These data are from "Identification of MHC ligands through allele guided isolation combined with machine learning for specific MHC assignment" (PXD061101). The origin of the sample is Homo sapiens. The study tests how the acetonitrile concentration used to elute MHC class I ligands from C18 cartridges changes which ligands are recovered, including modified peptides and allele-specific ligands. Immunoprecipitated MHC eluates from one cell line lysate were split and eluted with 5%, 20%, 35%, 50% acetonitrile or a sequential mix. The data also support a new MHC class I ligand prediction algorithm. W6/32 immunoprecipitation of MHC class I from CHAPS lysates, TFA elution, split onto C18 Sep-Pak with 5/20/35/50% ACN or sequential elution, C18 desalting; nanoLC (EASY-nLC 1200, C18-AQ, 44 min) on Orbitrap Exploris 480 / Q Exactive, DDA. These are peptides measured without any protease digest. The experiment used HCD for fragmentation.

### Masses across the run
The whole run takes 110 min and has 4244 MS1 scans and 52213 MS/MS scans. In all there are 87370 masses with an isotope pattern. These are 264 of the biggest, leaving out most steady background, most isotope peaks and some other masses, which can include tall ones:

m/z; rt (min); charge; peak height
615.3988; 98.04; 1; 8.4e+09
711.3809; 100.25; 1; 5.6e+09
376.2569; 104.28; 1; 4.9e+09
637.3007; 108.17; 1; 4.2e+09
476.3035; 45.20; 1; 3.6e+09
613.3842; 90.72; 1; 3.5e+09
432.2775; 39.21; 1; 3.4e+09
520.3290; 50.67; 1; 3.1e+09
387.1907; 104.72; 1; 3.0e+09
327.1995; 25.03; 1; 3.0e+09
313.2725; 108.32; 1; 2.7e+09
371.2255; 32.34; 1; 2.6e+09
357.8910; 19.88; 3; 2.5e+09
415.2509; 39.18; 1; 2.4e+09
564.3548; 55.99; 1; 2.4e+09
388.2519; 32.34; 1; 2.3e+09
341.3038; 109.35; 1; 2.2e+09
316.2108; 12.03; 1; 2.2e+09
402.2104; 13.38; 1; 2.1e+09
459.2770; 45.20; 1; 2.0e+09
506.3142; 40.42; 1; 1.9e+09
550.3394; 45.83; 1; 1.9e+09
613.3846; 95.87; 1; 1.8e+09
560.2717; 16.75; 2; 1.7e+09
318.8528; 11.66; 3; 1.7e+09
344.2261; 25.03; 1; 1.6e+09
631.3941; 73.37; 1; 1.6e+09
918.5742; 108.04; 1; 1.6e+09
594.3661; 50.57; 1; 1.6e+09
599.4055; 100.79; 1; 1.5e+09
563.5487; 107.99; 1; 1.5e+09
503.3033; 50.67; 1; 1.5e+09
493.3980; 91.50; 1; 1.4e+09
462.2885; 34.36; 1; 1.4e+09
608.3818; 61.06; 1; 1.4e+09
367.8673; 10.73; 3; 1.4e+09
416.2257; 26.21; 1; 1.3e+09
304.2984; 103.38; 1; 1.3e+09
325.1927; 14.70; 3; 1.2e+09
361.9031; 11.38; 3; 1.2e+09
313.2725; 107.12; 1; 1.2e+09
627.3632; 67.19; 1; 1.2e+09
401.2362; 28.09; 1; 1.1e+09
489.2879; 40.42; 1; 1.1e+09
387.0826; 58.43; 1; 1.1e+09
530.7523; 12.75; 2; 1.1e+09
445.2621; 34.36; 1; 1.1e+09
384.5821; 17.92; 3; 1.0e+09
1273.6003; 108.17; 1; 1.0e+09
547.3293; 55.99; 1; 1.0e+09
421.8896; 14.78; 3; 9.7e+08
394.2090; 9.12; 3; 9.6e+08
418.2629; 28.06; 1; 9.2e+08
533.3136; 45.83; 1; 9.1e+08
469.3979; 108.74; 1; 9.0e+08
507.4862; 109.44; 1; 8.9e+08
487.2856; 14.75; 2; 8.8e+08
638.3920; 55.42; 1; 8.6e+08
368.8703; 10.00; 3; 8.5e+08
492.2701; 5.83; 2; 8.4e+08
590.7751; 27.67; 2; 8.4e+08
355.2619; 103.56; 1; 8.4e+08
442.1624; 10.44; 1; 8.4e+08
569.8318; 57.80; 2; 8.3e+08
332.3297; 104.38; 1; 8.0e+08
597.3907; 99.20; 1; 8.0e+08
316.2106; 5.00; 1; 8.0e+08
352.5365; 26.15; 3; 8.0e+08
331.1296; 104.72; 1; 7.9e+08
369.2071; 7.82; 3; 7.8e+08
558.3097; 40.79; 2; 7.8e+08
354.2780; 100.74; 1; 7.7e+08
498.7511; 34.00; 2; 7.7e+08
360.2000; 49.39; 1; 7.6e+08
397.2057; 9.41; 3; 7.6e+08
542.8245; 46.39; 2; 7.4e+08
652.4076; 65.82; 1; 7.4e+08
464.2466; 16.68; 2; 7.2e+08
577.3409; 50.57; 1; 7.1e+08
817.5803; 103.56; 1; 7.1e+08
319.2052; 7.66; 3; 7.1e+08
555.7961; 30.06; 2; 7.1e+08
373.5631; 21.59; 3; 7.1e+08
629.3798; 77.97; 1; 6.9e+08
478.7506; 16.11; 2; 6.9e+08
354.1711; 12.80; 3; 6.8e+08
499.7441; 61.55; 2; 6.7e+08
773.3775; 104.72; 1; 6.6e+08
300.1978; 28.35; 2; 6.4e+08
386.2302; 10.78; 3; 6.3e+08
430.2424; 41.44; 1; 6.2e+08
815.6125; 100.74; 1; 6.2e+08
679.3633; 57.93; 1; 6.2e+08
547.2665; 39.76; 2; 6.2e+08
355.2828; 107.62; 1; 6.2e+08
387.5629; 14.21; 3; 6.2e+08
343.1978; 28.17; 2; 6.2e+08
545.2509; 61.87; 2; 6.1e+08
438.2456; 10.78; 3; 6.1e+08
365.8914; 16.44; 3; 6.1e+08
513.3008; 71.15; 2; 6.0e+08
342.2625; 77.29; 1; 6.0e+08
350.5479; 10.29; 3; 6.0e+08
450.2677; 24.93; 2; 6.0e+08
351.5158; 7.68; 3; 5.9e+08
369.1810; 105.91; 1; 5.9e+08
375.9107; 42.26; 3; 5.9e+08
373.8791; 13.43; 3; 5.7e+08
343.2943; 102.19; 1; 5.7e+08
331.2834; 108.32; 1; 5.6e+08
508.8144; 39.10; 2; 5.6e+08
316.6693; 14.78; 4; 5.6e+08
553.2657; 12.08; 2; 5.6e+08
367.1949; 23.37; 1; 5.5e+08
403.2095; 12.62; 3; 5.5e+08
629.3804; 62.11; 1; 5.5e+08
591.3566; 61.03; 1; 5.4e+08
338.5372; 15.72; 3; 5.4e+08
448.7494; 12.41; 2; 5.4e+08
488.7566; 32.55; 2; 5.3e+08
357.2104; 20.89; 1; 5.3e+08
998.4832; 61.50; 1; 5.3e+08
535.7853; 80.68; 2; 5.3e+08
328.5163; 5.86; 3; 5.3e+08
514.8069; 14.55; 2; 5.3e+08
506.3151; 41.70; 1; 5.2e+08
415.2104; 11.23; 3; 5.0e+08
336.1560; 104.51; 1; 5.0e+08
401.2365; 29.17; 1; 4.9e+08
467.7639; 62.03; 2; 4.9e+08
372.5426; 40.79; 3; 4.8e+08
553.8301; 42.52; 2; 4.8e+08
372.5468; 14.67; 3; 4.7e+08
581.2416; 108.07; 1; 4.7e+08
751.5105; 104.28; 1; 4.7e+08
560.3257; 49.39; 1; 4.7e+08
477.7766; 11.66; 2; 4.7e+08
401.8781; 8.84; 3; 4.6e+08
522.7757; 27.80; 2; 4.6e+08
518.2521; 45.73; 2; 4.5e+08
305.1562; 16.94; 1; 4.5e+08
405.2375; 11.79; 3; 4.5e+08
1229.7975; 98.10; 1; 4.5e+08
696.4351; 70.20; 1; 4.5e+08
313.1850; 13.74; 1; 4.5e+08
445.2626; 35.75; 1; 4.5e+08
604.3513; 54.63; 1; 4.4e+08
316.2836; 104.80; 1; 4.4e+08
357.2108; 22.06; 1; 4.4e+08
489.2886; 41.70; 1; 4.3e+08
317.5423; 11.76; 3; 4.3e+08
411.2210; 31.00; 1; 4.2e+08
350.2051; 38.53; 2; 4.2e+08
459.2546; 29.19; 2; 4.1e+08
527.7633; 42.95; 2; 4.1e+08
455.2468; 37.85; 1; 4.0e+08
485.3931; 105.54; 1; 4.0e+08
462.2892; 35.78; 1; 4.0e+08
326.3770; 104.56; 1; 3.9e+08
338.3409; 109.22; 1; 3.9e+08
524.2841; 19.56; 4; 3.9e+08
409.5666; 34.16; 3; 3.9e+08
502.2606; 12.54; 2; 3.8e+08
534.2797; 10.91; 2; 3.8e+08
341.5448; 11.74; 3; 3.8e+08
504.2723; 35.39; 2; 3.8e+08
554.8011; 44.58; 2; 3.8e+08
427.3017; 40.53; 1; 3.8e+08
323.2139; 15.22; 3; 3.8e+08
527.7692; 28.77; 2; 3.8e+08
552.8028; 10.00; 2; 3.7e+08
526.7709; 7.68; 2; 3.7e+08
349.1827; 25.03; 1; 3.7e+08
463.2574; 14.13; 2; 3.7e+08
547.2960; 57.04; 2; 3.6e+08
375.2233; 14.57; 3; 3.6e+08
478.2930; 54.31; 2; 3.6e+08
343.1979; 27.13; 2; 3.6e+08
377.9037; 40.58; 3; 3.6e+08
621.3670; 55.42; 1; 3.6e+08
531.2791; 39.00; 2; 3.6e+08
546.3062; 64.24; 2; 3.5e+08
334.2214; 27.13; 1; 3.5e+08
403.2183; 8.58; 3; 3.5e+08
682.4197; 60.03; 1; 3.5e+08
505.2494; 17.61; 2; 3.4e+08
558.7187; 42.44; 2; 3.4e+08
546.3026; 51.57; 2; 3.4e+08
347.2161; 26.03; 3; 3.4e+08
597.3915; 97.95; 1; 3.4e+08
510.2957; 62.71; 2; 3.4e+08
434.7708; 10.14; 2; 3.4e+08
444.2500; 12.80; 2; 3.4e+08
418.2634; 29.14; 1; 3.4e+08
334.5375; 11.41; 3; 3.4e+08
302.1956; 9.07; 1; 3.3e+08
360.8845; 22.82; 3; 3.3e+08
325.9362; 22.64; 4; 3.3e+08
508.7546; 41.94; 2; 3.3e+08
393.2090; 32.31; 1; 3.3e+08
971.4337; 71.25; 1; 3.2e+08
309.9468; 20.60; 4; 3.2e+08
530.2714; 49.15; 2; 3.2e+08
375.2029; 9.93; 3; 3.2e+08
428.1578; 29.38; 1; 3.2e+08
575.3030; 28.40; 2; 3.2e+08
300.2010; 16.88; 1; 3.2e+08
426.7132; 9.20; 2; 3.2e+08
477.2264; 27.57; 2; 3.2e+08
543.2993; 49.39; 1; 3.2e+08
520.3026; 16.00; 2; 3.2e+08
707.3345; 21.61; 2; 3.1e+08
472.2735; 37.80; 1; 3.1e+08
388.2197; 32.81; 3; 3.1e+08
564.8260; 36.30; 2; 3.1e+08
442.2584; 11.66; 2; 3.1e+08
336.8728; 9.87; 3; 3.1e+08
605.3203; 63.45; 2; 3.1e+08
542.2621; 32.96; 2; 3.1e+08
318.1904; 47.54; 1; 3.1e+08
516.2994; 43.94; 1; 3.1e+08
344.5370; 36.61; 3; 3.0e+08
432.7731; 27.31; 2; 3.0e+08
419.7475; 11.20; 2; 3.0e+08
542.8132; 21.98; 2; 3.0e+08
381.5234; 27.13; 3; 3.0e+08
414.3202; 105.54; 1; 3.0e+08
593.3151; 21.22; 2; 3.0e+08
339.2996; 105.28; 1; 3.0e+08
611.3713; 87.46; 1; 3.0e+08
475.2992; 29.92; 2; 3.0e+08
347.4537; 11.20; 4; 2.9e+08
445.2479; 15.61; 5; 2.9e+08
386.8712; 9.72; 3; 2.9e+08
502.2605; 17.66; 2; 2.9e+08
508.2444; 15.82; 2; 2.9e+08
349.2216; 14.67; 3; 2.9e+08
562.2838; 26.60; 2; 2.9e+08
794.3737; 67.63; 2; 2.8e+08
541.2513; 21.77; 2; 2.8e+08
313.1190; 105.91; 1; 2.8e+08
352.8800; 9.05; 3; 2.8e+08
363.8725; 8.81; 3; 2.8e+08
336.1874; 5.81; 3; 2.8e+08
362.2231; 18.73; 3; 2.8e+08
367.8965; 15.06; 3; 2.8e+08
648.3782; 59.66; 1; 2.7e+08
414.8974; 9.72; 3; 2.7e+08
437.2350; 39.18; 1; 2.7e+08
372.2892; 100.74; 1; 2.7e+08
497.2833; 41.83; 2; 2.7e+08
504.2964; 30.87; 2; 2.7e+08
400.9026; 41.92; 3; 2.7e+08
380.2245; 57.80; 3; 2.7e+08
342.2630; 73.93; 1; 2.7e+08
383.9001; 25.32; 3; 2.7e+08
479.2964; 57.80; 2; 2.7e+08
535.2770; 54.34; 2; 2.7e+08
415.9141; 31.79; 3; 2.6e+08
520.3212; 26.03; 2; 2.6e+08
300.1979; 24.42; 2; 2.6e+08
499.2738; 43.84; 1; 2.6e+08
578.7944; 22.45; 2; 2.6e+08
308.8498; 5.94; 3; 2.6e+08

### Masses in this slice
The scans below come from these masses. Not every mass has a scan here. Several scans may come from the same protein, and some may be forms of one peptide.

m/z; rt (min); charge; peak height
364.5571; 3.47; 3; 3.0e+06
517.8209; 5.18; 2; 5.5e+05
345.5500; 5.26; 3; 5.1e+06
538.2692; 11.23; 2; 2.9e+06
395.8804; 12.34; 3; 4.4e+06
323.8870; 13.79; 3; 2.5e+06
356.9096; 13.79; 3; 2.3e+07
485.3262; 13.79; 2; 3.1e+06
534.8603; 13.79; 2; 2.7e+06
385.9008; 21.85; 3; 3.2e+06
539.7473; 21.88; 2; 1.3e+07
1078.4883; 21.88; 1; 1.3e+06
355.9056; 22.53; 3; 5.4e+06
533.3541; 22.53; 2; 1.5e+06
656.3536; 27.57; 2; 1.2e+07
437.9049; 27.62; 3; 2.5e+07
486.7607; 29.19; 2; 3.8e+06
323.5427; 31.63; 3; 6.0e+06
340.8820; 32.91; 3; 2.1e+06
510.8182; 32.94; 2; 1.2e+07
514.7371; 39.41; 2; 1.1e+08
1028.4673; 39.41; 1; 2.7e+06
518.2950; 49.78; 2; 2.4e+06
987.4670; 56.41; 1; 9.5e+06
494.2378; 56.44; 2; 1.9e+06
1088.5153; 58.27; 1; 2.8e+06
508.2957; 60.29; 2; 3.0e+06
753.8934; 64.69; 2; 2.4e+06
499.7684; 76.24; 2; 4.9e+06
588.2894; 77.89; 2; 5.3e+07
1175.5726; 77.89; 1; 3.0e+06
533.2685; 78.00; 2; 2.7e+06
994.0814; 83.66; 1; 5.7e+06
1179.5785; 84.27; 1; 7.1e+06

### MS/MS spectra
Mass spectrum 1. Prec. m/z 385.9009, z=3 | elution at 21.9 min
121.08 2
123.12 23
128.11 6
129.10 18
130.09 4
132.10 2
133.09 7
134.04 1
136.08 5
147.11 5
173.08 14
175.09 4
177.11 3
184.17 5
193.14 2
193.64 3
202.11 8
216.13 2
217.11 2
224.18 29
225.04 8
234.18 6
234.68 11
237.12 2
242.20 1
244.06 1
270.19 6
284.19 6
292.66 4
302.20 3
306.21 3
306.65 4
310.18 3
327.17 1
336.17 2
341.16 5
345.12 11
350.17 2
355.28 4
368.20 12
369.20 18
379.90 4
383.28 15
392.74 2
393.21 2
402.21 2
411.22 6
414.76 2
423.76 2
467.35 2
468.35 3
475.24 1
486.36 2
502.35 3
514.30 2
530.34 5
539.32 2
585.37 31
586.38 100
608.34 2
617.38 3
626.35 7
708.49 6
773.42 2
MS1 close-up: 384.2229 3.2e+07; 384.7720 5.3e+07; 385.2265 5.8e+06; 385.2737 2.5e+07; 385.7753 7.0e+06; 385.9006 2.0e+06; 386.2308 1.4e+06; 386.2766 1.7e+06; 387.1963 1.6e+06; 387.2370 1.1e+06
Ion assignments:
- y1-H2O+, 129.10
- b3+, 383.28
- y5+, 626.35
- b2+, 270.19
- y3+, 411.22
- b4+, 530.34
- y1+, 147.11
- imm. Y, 136.08
- a3+, 355.28
- y1-NH3+, 130.09
- prec-H2O+++, 379.90
- b5+, 617.38
- a4+, 502.35
- y2+, 310.18
- y4+, 539.32
- b7-H2O++, 414.76
- y5-H2O+, 608.34
- y6+, 773.42
- y3-H2O+, 393.21
- b7++, 423.76
- a2+, 242.20
Potential peptides:
1. RLLFSKTYK, 99%

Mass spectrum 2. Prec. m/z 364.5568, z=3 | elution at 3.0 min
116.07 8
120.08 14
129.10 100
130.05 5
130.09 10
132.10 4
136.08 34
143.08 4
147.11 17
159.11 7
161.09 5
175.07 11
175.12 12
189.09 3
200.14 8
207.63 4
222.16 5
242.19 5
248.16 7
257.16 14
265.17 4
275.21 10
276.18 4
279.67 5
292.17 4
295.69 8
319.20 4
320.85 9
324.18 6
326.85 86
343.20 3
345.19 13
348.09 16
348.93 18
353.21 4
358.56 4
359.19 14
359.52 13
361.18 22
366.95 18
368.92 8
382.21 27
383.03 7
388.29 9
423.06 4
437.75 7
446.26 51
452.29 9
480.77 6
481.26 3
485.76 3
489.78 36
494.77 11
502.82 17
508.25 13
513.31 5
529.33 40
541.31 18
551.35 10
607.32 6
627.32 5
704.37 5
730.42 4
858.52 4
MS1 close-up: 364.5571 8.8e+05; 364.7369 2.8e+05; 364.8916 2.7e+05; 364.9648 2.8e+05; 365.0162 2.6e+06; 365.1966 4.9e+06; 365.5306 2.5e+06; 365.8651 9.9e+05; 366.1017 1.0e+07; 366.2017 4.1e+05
Ion assignments:
- y1-H2O+, 129.10
- imm. Y, 136.08
- b5+, 541.31
- y8++, 502.82
- y1+, 147.11
- b3+, 345.19
- y4+, 551.35
- y2+, 275.21
- y1-NH3+, 130.09
- y7++, 452.29
- y3+, 388.29
- a5+, 513.31
- b6+, 704.37
- a2+, 161.09
- prec-H2O+++, 358.56
- y4++, 276.18
- b2+, 189.09
Potential peptides:
1. STRPVYLKK, 99%

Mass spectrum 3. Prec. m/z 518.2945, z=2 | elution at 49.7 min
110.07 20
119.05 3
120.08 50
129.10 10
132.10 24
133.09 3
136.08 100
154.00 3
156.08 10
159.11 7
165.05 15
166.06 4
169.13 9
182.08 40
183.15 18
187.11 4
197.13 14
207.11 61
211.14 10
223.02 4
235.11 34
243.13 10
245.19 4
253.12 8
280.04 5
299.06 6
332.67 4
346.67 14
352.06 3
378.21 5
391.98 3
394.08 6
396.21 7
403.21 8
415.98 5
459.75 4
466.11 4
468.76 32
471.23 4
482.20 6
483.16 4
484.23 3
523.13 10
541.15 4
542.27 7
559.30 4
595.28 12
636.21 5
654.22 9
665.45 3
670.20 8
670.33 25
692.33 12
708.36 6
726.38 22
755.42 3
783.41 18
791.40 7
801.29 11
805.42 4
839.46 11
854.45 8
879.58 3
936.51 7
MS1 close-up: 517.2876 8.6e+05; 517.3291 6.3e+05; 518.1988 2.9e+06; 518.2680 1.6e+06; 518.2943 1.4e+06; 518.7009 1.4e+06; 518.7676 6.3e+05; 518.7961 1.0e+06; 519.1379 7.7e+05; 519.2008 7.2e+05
Ion assignments:
- y8++, 468.76
- y1+, 132.10
- y6+, 726.38
- imm. H, 110.07
- b2+, 197.13
- int PITDQH, 692.33
- y7+, 839.46
- a2+, 169.13
- b7+, 791.40
- y8+, 936.51
- b7++, 396.21
- y6-H2O+, 708.36
- int TDQH, 482.20
- y8-H2O++, 459.75
- y2+, 245.19
Potential peptides:
1. VPITDQHIL, 99%

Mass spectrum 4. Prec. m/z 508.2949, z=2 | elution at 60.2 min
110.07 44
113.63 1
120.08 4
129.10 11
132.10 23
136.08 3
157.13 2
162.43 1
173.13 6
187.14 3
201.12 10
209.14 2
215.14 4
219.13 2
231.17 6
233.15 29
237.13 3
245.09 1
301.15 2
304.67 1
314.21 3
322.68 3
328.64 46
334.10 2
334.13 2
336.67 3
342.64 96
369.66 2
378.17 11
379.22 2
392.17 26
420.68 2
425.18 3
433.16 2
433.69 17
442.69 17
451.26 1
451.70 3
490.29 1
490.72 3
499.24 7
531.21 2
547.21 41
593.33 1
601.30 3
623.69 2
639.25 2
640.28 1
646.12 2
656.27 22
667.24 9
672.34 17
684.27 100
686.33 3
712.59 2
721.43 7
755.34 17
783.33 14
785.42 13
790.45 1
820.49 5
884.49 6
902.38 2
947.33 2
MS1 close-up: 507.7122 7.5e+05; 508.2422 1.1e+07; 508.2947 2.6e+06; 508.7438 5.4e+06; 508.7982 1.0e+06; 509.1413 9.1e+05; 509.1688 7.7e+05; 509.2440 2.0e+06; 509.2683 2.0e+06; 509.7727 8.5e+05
Ion assignments:
- y1+, 132.10
- b6+, 672.34
- b7+, 785.42
- b7-CH4SO+, 721.43
- y2+, 231.17
- b8+, 884.49
- b8-CH4SO+, 820.49
- b5+, 601.30
- b6++, 336.67
- b5++, 301.15
Potential peptides:
1. KPLDM[Oxidation]ALVL, 90%

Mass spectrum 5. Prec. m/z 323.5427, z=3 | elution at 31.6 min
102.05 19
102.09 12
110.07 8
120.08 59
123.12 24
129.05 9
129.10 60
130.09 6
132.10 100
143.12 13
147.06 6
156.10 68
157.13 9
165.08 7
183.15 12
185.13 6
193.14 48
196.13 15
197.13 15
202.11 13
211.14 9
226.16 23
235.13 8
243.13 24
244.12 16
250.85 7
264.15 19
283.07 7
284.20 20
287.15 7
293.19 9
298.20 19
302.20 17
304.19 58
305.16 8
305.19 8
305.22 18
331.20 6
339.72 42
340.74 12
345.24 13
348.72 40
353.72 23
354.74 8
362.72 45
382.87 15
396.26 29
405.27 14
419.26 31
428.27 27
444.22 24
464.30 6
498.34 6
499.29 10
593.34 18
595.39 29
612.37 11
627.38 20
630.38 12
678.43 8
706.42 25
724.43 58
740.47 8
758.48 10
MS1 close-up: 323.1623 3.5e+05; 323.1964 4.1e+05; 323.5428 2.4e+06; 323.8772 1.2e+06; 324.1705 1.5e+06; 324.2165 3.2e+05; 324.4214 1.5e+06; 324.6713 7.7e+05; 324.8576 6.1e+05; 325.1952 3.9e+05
Ion assignments:
- y1+, 132.10
- b8++, 419.26
- b4+, 396.26
- b6+, 595.39
- y8++, 428.27
- y2-H2O+, 243.13
- imm. E, 102.05
- b6++, 298.20
- a2+, 183.15
- y6+, 630.38
- y6-H2O+, 612.37
- y7+, 758.48
- b2+, 211.14
- b7++, 354.74
- y7-H2O+, 740.47
Potential peptides:
1. LPKGKALEL, 99%

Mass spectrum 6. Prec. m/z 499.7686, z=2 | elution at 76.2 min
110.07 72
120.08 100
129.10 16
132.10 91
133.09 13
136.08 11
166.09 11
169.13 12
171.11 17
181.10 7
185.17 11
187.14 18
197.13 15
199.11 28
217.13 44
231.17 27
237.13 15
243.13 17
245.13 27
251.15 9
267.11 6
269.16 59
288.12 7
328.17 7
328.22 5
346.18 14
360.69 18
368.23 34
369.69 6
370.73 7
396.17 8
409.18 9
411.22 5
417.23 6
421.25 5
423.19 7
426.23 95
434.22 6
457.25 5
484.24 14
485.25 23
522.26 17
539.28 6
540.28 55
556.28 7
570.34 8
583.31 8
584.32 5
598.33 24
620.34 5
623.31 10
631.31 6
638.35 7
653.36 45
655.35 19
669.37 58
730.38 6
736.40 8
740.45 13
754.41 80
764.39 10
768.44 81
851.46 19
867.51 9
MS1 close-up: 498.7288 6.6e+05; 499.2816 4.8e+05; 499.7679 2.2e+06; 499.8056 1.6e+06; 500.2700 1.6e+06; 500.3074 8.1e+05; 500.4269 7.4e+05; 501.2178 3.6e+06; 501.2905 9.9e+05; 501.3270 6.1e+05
Ion assignments:
- imm. F, 120.08
- y8++, 426.23
- y1+, 132.10
- y7+, 754.41
- imm. H, 110.07
- y2+, 269.16
- y5+, 540.28
- y6+, 653.36
- a2+, 217.13
- y3+, 368.23
- int PT, 199.11
- b2+, 245.13
- y8+, 851.46
- int IG, 171.11
- y5-H2O+, 522.26
- int VH, 237.13
- int PTIGD, 484.24
- b3+, 346.18
- y2-H2O+, 251.15
- int GDVH, 409.18
- y7-H2O+, 736.40
- int PTIGDV, 583.31
- int PT-H2O, 181.10
- b3-H2O+, 328.17
- b6+, 631.31
- b7+, 730.38
- y8-H2O++, 417.23
- b8++, 434.22
Potential peptides:
1. FPTIGDVHL, 99%

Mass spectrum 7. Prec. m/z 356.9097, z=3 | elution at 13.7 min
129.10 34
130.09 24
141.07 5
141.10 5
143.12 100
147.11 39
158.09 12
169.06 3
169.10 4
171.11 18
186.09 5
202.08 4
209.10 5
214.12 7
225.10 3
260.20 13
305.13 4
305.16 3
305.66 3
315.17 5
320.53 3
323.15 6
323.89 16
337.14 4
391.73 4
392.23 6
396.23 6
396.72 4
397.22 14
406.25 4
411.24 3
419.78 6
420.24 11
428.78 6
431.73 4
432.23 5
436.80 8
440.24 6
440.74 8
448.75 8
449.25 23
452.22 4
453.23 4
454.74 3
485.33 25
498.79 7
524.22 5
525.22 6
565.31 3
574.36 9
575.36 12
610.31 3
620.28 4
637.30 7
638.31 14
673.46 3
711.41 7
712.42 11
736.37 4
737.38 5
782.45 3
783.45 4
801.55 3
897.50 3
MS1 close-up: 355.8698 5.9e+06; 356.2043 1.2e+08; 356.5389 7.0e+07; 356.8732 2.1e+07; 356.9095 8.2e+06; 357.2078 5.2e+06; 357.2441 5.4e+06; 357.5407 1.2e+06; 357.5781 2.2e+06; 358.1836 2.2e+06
Ion assignments:
- y9++, 485.33
- y9+++, 323.89
- y2+, 260.20
- y8++, 436.80
- y7+, 801.55
- y6+, 673.46
Potential peptides:
1. VPAKAKLTKL, 90%

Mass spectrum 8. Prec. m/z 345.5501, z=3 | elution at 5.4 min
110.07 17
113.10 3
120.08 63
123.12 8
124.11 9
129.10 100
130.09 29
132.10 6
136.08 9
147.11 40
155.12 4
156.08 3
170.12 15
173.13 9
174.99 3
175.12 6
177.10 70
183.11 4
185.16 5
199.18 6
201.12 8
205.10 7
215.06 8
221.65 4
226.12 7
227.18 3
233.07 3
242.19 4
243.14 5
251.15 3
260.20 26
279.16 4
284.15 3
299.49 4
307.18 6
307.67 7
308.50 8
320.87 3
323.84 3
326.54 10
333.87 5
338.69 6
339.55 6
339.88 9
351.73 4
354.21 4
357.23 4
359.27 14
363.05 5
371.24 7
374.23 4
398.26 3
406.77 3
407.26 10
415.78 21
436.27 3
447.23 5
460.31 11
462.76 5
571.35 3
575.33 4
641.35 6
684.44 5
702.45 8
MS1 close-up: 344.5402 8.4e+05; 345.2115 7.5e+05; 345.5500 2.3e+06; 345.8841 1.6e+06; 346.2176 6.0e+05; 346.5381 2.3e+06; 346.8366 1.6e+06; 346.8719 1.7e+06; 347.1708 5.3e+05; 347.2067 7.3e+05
Ion assignments:
- y1-H2O+, 129.10
- a2+, 177.10
- imm. F, 120.08
- y1+, 147.11
- y1-NH3+, 130.09
- y2+, 260.20
- y7++, 415.78
- y3+, 359.27
- y4+, 460.31
- y8+++, 326.54
- y7-NH3++, 407.26
- int TV-CO, 173.13
- prec-NH3+++, 339.88
- y6+, 702.45
- int TV, 201.12
- b2+, 205.10
- int KNK, 371.24
- prec-H2O+++, 339.55
- b6++, 338.69
- int KN, 243.14
- b4+, 447.23
- y6-H2O+, 684.44
- b5+, 575.33
- y6++, 351.73
- y4-H2O++, 221.65
- b5-H2O++, 279.16
- y2-H2O+, 242.19
- int TV-H2O, 183.11
- y7-H2O++, 406.77
Potential peptides:
1. GFKNKTVLK, 99%

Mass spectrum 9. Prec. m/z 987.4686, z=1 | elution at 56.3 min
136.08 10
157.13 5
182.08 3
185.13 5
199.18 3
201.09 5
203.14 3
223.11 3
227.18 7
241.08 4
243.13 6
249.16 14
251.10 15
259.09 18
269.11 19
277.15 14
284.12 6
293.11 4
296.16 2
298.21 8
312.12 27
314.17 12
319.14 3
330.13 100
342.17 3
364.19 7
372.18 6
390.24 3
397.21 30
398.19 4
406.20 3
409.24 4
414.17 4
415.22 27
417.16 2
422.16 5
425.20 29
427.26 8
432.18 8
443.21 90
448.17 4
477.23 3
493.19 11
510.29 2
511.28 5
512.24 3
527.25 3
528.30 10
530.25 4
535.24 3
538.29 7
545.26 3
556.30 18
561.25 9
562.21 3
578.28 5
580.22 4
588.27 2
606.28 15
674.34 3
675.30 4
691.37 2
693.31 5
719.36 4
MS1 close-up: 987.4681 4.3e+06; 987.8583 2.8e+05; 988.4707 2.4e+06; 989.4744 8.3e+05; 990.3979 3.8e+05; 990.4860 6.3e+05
Ion assignments:
- b3+, 330.13
- b4+, 443.21
- b4-H2O+, 425.20
- a4+, 415.22
- y2+, 269.11
- b5+, 556.30
- b2+, 259.09
- y2-H2O+, 251.10
- int IY, 277.15
- int IY-CO, 249.16
- int EAI, 314.17
- a5+, 528.30
- imm. Y, 136.08
- y3+, 432.18
- int AII, 298.21
- int EAII, 427.26
- b5-H2O+, 538.29
- int IYS, 364.19
- int II, 227.18
- int AI, 185.13
- int AI-CO, 157.13
- int EA, 201.09
- b6+, 719.36
- y3-H2O+, 414.17
- y1+, 182.08
- y4-H2O+, 527.25
- y4+, 545.26
- int II-CO, 199.18
- int IIY, 390.24
- int EAI-H2O, 296.16
- a6+, 691.37
Potential peptides:
1. EEAIIYSY, 99%

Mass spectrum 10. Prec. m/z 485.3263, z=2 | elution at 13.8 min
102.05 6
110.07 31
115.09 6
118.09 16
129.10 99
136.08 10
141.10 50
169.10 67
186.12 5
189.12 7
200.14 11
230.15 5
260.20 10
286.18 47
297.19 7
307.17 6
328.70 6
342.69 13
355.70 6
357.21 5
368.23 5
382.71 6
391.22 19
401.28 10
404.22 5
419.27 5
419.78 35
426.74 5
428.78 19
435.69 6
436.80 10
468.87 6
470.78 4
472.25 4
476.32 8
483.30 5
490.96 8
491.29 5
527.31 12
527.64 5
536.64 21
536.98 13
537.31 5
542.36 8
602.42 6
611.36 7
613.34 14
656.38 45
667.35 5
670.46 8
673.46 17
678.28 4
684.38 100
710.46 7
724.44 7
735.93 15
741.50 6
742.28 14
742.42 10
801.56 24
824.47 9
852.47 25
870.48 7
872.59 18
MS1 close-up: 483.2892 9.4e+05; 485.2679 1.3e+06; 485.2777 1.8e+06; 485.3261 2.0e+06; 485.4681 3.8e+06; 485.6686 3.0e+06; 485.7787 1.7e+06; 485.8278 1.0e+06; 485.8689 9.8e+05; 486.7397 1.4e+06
Against scan 7, the neutral mass is about 99.07 Da lighter. Recurring here: scan 7's y2+, y6+, y7+ and y8++.
Ion assignments:
- b2+, 169.10
- a2+, 141.10
- b8++, 419.78
- y7+, 801.56
- y8+, 872.59
- y6+, 673.46
- y2+, 260.20
- y8++, 436.80
- y7++, 401.28
- prec-H2O++, 476.32
- b7+, 710.46
- b3+, 297.19
- y5+, 602.42
- b4+, 368.23
Potential peptides:
1. PAKAKLTKL, 99%

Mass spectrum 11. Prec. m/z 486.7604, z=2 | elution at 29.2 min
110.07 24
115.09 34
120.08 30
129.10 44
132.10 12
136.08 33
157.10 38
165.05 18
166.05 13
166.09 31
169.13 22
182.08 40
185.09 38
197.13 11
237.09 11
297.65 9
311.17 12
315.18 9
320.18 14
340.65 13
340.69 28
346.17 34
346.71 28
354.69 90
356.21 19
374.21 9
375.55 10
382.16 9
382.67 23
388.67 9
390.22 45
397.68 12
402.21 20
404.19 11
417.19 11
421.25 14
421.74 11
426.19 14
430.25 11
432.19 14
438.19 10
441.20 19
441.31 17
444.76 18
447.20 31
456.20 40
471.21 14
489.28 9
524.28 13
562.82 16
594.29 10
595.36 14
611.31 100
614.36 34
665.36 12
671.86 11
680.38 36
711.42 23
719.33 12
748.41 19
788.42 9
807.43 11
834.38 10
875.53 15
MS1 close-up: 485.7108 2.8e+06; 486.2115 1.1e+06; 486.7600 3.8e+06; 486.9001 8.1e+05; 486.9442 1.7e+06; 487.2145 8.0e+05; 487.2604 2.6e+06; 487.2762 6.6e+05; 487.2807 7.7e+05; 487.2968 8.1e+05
Ion assignments:
- b6+, 611.31
- b7++, 354.69
- b2+, 185.09
- a2+, 157.10
- b7-NH3++, 346.17
- y1+, 166.09
- imm. F, 120.08
- int PSKPN, 524.28
- int NPV, 311.17
- b8+, 807.43
- b6-NH3+, 594.29
- b6-NH3++, 297.65
- y7+, 788.42
Potential peptides:
1. SPSKPNPVF, 55%

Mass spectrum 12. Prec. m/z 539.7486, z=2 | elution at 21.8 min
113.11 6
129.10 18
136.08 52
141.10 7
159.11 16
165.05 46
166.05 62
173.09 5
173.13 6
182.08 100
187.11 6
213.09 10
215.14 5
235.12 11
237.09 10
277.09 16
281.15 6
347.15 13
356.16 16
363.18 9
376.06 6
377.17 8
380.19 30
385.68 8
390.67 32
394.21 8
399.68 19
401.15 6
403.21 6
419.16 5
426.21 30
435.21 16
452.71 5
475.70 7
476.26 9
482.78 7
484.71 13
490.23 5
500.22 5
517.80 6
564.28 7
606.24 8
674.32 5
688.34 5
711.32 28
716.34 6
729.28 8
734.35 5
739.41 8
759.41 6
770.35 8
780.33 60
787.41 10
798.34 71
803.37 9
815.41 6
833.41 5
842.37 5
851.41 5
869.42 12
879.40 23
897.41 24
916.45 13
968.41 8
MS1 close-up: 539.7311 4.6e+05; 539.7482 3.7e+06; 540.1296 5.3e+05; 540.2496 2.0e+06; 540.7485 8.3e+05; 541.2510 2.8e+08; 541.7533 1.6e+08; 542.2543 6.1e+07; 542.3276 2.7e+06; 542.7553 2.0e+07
Ion assignments:
- y1+, 182.08
- b7+, 798.34
- b7-H2O+, 780.33
- imm. Y, 136.08
- b7-H2O++, 390.67
- b3+, 380.19
- b6+, 711.32
- b8+, 897.41
- b8-H2O+, 879.40
- b7++, 399.68
- int SV-CO, 159.11
- b6++, 356.16
- b6-H2O++, 347.15
- a8+, 869.42
- int HP, 235.12
- a7+, 770.35
- b5+, 564.28
- y2+, 281.15
- int SV, 187.11
- b8-CH4SO+, 833.41
- a2+, 215.14
- b7-CH4SO+, 734.35
- int PSM[Oxidation]S, 419.16
Potential peptides:
1. IEHPSM[Oxidation]SVY, 98%

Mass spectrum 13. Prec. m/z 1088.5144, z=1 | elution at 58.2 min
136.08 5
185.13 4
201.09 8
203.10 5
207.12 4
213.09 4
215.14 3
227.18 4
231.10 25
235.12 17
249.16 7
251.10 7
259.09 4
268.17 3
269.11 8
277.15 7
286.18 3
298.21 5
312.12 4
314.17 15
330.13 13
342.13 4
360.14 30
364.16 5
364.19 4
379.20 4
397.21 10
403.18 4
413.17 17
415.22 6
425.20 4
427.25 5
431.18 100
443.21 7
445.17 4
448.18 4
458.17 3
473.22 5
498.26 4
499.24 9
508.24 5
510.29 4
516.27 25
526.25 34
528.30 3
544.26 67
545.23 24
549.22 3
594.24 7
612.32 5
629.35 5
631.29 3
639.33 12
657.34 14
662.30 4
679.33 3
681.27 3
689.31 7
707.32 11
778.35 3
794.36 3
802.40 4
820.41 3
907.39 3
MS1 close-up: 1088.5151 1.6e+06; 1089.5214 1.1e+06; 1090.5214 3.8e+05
Relative to scan 9, this peptide measures about 101.05 Da heavier. Recurring here: scan 9's y2+. Shifted by that mass: scan 9's b2+ to 360.14 (b3+ here), b3+ to 431.18 (b4+ here), b4+ to 544.26 (b5+ here), b5+ to 657.34 (b6+ here), b6+ to 820.41 (b7+ here).
Ion assignments:
- b4+, 431.18
- b5+, 544.26
- b5-H2O+, 526.25
- b3+, 360.14
- b2+, 231.10
- a5+, 516.27
- b4-H2O+, 413.17
- int EAI, 314.17
- b6+, 657.34
- int EEA, 330.13
- b6-H2O+, 639.33
- y2+, 269.11
- int EA, 201.09
- int IY, 277.15
- y2-H2O+, 251.10
- int EEAI, 443.21
- int IY-CO, 249.16
- imm. Y, 136.08
- int EAII, 427.25
- int AII, 298.21
- a2+, 203.10
- a6+, 629.35
- int II, 227.18
- int IYS, 364.19
- int EEA-H2O, 312.12
- a4+, 403.18
- int EE, 259.09
- b7-H2O+, 802.40
- int AI, 185.13
- b7+, 820.41
Potential peptides:
1. TEEAIIYSY, 99%

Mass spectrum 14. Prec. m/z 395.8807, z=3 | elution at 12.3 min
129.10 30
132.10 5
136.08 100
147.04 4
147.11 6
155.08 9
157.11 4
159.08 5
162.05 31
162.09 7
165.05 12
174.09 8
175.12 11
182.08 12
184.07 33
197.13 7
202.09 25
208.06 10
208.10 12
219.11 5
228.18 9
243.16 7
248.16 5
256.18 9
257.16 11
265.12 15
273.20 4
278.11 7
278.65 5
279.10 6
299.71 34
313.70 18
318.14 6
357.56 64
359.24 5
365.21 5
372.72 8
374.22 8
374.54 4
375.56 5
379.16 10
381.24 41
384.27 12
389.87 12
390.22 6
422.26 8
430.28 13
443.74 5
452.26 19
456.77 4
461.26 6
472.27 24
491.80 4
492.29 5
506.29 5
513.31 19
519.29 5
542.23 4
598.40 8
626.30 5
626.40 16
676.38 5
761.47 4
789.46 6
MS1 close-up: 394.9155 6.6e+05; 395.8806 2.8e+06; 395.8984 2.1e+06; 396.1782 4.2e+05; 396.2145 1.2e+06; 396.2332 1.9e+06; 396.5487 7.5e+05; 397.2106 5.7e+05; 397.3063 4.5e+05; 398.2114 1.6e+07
Ion assignments:
- imm. Y, 136.08
- b7++, 452.26
- b4+, 513.31
- b5++, 313.70
- b5+, 626.40
- y2-H2O+, 265.12
- prec-H2O+++, 389.87
- b3+, 384.27
- y1+, 182.08
- b4++, 257.16
- y3-H2O+, 379.16
- a2+, 228.18
- b2+, 256.18
- a5+, 598.40
- b6+, 789.46
- b4-H2O++, 248.16
- b7-NH3++, 443.74
- y4-H2O+, 542.23
- a6+, 761.47
Potential peptides:
1. RVKEIYNTY, 75%
2. RVKELYNTY, 20%

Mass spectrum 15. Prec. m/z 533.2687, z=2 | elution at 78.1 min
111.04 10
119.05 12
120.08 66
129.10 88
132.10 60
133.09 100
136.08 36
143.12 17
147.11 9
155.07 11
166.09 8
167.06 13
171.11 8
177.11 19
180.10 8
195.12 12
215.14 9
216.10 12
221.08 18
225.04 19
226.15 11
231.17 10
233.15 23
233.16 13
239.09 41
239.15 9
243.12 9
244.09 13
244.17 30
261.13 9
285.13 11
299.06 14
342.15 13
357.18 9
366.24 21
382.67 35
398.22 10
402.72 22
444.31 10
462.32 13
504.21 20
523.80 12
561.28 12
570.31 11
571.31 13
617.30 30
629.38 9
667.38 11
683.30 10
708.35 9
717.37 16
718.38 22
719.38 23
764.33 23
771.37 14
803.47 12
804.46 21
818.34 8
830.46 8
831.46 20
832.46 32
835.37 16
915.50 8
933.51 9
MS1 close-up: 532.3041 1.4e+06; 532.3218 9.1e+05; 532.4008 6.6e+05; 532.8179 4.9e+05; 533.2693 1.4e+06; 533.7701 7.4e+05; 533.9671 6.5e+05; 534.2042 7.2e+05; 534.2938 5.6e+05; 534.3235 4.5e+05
Ion assignments:
- y1+, 132.10
- b5+, 617.30
- b4+, 504.21
- b7+, 835.37
- b7-CH4SO+, 771.37
- b2+, 244.09
- a2+, 216.10
- y2+, 231.17
- b3+, 357.18
- b7-NH3+, 818.34
Potential peptides:
1. NELM[Oxidation]LMSVL, 90%

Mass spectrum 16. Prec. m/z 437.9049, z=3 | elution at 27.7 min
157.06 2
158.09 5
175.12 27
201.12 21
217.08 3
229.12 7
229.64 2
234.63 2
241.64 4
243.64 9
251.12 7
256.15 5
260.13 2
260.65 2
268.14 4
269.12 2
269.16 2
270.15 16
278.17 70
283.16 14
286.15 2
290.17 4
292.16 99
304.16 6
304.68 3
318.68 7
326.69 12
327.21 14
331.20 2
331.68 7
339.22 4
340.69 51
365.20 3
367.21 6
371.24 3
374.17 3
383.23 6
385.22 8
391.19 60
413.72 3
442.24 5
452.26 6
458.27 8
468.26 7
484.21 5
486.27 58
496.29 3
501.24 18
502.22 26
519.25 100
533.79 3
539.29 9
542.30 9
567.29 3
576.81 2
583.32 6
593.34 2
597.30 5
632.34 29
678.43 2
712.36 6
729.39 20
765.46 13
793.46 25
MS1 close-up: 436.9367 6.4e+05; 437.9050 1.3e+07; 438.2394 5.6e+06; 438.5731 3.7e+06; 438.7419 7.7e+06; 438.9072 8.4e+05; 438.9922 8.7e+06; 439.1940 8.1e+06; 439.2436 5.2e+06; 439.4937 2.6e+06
Ion assignments:
- y4+, 519.25
- b5++, 292.16
- y3+, 391.19
- b4+, 486.27
- b6++, 340.69
- y5+, 632.34
- y1+, 175.12
- y4-NH3+, 502.22
- b7+, 793.46
- a2+, 201.12
- y6+, 729.39
- y4-H2O+, 501.24
- b5-H2O++, 283.16
- a7+, 765.46
- b4++, 243.64
- y9++, 542.30
- a4+, 458.27
- b3+, 385.22
- b6-H2O++, 331.68
- y4-H2O++, 251.12
- b4-H2O+, 468.26
- b2+, 229.12
- int RTPP, 452.26
- y2+, 304.16
- y6-NH3+, 712.36
- b5+, 583.32
- b3-H2O+, 367.21
- y1-NH3+, 158.09
- int SE, 217.08
- y3-NH3+, 374.17
- y9-NH3++, 533.79
- y7++, 413.72
- int IRT, 371.24
- y6++, 365.20
- b4-H2O++, 234.63
- y4++, 260.13
- y2-H2O+, 286.15
Potential peptides:
1. DIRTPPLQSER, 99%

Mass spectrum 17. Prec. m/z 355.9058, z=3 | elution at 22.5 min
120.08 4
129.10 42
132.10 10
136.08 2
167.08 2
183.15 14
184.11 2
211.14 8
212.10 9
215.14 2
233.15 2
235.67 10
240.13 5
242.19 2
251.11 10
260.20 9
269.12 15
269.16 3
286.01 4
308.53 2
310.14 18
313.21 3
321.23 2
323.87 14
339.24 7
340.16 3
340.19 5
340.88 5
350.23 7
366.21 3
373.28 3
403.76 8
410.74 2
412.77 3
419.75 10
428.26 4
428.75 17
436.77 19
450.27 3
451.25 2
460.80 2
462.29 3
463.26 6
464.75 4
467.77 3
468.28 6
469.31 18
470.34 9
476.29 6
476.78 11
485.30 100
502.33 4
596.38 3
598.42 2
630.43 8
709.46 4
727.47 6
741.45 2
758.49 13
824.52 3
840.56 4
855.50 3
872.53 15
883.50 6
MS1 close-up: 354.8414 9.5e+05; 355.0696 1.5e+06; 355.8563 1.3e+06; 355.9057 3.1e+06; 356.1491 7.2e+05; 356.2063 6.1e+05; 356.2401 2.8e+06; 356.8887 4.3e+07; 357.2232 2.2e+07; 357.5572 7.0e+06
Ion assignments:
- y8++, 469.31
- y1+, 132.10
- y4++, 235.67
- y4+, 470.34
- y2+, 260.20
- b7++, 403.76
- b3+, 339.24
- prec-NH3+++, 350.23
- b4+, 468.28
- y6+, 727.47
- int PLE, 340.19
- y7+, 840.56
- y6-H2O+, 709.46
- b5+, 596.38
- b4-H2O+, 450.27
- y8+++, 313.21
- y3+, 373.28
- y5+, 598.42
- b4-NH3+, 451.25
- b3-H2O+, 321.23
- y2-H2O+, 242.19
- y8-NH3++, 460.80
Potential peptides:
1. KPLEKPLKL, 99%

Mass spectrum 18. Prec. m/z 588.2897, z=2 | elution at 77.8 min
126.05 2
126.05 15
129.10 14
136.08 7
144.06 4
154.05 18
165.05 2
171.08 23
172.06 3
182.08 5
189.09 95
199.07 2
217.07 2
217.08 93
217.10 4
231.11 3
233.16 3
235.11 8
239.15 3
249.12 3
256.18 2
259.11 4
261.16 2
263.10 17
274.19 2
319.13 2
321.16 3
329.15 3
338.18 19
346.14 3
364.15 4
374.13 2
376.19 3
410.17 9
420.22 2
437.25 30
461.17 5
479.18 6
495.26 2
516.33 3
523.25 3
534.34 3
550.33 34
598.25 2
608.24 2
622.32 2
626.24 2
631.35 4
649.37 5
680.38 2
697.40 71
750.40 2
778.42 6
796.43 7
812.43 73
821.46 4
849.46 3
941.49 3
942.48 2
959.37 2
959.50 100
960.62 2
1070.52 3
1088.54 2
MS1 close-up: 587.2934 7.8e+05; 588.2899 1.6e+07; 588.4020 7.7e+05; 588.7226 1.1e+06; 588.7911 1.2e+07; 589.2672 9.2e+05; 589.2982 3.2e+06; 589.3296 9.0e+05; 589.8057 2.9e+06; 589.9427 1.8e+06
Ion assignments:
- y7+, 959.50
- a2+, 189.09
- b2+, 217.08
- y6+, 812.43
- y5+, 697.40
- y4+, 550.33
- y3+, 437.25
- y2+, 338.18
- int FD, 263.10
- int FDF, 410.17
- int FD-CO, 235.11
- imm. Y, 136.08
- b4+, 479.18
- y1+, 182.08
- b4-H2O+, 461.17
- b3+, 364.15
- b3-H2O+, 346.14
- y2-NH3+, 321.16
- int FIVR, 516.33
- int FI-CO, 233.16
- y8-H2O+, 1070.52
- y7-H2O+, 941.49
- int FDFI, 523.25
- int DFI, 376.19
- y8+, 1088.54
- int FI, 261.16
- a5+, 598.25
- b2-H2O+, 199.07
- b5-H2O+, 608.24
- y3-NH3+, 420.22
- int VR, 256.18
- y5-NH3+, 680.38
- y7-NH3+, 942.48
- b5+, 626.24
Potential peptides:
1. SEFDFIVRY, 99%

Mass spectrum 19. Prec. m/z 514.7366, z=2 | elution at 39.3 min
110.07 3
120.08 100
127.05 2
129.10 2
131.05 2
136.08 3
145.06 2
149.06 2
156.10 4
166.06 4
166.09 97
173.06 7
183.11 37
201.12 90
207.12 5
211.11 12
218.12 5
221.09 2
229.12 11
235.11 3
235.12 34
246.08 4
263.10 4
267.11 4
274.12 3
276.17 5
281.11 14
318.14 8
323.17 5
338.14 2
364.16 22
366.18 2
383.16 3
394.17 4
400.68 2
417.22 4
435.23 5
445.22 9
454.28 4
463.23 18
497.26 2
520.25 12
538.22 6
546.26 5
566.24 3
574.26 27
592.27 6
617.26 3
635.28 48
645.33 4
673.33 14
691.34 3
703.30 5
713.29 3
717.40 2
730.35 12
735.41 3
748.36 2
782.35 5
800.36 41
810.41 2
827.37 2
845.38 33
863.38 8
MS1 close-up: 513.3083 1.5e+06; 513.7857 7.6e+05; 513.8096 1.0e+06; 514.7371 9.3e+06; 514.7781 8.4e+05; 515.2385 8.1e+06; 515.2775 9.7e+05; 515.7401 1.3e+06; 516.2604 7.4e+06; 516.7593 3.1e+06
Ion assignments:
- imm. F, 120.08
- y1+, 166.09
- a2+, 201.12
- int PHEVGD, 635.28
- y7+, 800.36
- int PH, 235.12
- b8-H2O+, 845.38
- b5-H2O+, 574.26
- int PHE, 364.16
- b4+, 463.23
- b6-H2O+, 673.33
- y2+, 281.11
- b7-H2O+, 730.35
- b2-H2O+, 211.11
- int PHEVG, 520.25
- b2+, 229.12
- b4-H2O+, 445.22
- b8+, 863.38
- int GD, 173.06
- b5+, 592.27
- a4+, 435.23
- y7-H2O+, 782.35
- y6+, 703.30
- int PH-CO, 207.12
- y2-H2O+, 263.10
- int HE, 267.11
- b6+, 691.34
- imm. H, 110.07
- y5+, 566.24
- y7++, 400.68
- int HEV, 366.18
- int GD-CO, 145.06
- y3+, 338.14
- b7+, 748.36
Potential peptides:
1. EVPHEVGDF, 99%

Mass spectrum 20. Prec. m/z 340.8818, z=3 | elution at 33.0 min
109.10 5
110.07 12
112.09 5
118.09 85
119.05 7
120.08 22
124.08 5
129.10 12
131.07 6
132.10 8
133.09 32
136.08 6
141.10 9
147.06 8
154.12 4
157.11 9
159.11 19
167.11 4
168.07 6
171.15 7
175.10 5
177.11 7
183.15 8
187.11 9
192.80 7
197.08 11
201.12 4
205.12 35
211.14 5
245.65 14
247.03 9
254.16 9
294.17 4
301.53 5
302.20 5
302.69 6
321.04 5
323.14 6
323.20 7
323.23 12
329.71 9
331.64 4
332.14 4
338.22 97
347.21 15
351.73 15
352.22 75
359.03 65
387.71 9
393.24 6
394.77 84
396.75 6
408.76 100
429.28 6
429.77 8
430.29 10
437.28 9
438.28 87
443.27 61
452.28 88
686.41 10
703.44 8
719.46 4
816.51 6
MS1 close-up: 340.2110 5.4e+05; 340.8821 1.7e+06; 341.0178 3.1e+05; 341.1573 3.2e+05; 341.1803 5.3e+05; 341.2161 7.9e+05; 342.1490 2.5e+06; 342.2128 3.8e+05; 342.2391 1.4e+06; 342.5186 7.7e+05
Ion assignments:
- b7++, 408.76
- b8++, 452.28
- y1+, 118.09
- b6++, 352.22
- b8-H2O++, 443.27
- y2+, 205.12
- b4-NH3++, 245.65
- b6-NH3+, 686.41
- b2+, 254.16
- y2-H2O+, 187.11
- b6+, 703.44
- b3-NH3+, 393.24
- b5++, 302.69
- imm. R-NH3, 112.09
- b5-NH3++, 294.17
- int LS, 201.12
Potential peptides:
1. RPRPPVLSV, 99%

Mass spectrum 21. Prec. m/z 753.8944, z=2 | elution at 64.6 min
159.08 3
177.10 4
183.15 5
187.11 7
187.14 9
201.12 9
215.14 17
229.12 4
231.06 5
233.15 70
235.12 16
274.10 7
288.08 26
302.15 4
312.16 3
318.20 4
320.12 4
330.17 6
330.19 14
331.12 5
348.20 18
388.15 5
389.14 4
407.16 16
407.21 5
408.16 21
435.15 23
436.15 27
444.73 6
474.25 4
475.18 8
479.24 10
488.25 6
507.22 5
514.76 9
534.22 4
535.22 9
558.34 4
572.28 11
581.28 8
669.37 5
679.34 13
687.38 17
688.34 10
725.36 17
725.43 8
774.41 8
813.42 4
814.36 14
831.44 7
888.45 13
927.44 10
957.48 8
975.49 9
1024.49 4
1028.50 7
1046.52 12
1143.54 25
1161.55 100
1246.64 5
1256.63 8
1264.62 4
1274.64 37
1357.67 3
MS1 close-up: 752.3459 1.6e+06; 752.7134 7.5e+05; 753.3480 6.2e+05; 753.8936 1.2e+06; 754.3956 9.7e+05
Ion assignments:
- b12+, 1161.55
- y2+, 233.15
- b13+, 1274.64
- b12-H2O+, 1143.54
- b3+, 348.20
- y2-H2O+, 215.14
- b6+, 687.38
- b2+, 235.12
- b3-H2O+, 330.19
- b9+, 888.45
- b14-H2O++, 679.34
- b11+, 1046.52
- b12-H2O++, 572.28
- b10-H2O++, 479.24
- b10+, 975.49
- int DI-CO, 201.12
- b11-H2O++, 514.76
- b10-H2O+, 957.48
- b12++, 581.28
- b13-H2O+, 1256.63
- b7+, 774.41
- int ESG, 274.10
- b8+, 831.44
- b10++, 488.25
- b9++, 444.73
- int LES, 330.17
- b6-H2O+, 669.37
- a13+, 1246.64
- b8-H2O++, 407.21
- int ESGG, 331.12
- int DI, 229.12
- b8-H2O+, 813.42
- b5+, 558.34
- int LES-H2O, 312.16
- int SA, 159.08
- b14-H2O+, 1357.67
Potential peptides:
1. HPIPLESGGSADITL, 99%

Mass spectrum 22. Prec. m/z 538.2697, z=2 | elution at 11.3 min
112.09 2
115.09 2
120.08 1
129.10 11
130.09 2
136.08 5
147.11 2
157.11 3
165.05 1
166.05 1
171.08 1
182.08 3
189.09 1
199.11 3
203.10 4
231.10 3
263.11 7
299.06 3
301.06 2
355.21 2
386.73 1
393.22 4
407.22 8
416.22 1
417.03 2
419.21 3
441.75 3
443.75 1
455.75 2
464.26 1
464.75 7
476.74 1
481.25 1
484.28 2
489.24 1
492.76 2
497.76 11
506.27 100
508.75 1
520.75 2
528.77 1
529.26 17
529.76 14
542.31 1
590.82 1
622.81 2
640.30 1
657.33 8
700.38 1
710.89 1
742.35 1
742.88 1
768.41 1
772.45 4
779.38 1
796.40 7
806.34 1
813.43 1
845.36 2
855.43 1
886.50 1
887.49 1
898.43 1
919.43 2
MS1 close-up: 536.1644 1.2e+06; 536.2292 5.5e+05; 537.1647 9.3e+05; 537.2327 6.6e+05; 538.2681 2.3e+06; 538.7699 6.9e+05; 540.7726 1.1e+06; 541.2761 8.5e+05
Ion assignments:
- prec-CH4SO++, 506.27
- prec-H2O++, 529.26
- prec-NH3++, 529.76
- y1-H2O+, 157.11
- y8+, 919.43
- imm. R-NH3, 112.09
- y7+, 806.34
- y7-CH4SO+, 742.35
- y8-CH4SO+, 855.43
- b5+, 542.31
Potential peptides:
1. RLNSAPDM[Oxidation]R, 35%
2. RLNSADPM[Oxidation]R, 25%

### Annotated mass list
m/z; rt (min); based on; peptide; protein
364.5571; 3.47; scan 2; STRPVYLKK; LEMD3
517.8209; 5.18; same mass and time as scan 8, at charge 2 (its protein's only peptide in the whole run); GFKNKTVLK; MRPL36 (rests on one peptide)
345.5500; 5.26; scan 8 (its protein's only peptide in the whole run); GFKNKTVLK; MRPL36 (rests on one peptide)
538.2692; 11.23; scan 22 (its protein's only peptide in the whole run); RLNSAPDM[Oxidation]R (only a guess); FAM200A, if the peptide is right (rests on one peptide)
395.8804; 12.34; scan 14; RVKEIYNTY (I or L uncertain); EYA1 (or a close relative)
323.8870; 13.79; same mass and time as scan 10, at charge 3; PAKAKLTKL; AFF1
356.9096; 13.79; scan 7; VPAKAKLTKL; AFF1
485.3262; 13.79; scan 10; PAKAKLTKL; AFF1
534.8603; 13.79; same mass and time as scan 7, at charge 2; VPAKAKLTKL; AFF1
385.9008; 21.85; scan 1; RLLFSKTYK; SPTLC1
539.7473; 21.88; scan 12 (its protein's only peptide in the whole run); IEHPSM[Oxidation]SVY; TP53INP1 (or a close relative) (rests on one peptide)
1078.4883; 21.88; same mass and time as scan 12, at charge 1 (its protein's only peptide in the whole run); IEHPSM[Oxidation]SVY; TP53INP1 (or a close relative) (rests on one peptide)
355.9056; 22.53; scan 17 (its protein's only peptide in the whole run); KPLEKPLKL; BRD9 (rests on one peptide)
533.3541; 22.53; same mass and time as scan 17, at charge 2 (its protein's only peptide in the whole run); KPLEKPLKL; BRD9 (rests on one peptide)
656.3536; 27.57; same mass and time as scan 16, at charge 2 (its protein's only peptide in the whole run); DIRTPPLQSER; FZR1 (rests on one peptide)
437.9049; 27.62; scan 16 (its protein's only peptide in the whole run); DIRTPPLQSER; FZR1 (rests on one peptide)
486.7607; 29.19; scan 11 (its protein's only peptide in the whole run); SPSKPNPVF (uncertain); NRF1, if the peptide is right (rests on one peptide)
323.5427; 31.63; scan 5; LPKGKALEL; ZBTB21
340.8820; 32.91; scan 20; RPRPPVLSV; ZBTB21
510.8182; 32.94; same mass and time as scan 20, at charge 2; RPRPPVLSV; ZBTB21
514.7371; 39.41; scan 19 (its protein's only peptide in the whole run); EVPHEVGDF; SLC39A7 (rests on one peptide)
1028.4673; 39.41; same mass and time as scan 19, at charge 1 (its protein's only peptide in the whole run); EVPHEVGDF; SLC39A7 (rests on one peptide)
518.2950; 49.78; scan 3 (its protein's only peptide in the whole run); VPITDQHIL; ZC3H12A (rests on one peptide)
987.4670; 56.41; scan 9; EEAIIYSY; SPTLC1
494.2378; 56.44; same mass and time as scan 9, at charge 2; EEAIIYSY; SPTLC1
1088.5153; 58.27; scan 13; TEEAIIYSY; SPTLC1
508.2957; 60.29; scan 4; KPLDM[Oxidation]ALVL; PTCH1
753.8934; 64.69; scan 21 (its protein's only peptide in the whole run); HPIPLESGGSADITL; SH2B2 (rests on one peptide)
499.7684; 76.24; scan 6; FPTIGDVHL; CARM1
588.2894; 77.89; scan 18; SEFDFIVRY; PTCH1
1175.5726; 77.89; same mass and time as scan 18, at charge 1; SEFDFIVRY; PTCH1
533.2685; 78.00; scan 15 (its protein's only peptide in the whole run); NELM[Oxidation]LMSVL; COPZ2 (rests on one peptide)
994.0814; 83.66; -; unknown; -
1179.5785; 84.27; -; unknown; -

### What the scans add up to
- Scans 1, 9 and 13: 3 peptides of Serine palmitoyltransferase 1 (SPTLC1, O15269). These scans cover residues 37-45 and 158-166 of its 473 residues.
- Scans 4 and 18: 2 peptides of Protein patched homolog 1 (PTCH1, Q13635). These scans cover residues 315-323 and 1143-1151 of its 1447 residues.
- Scans 5 and 20: 2 peptides of Zinc finger and BTB domain-containing protein 21 (ZBTB21, Q9ULJ3). These scans cover residues 262-270 and 274-282 of its 1066 residues.
- Scans 7 and 10: 2 peptides of AF4/FMR2 family member 1 (AFF1, P51825). These scans cover residues 329-338 of its 1210 residues.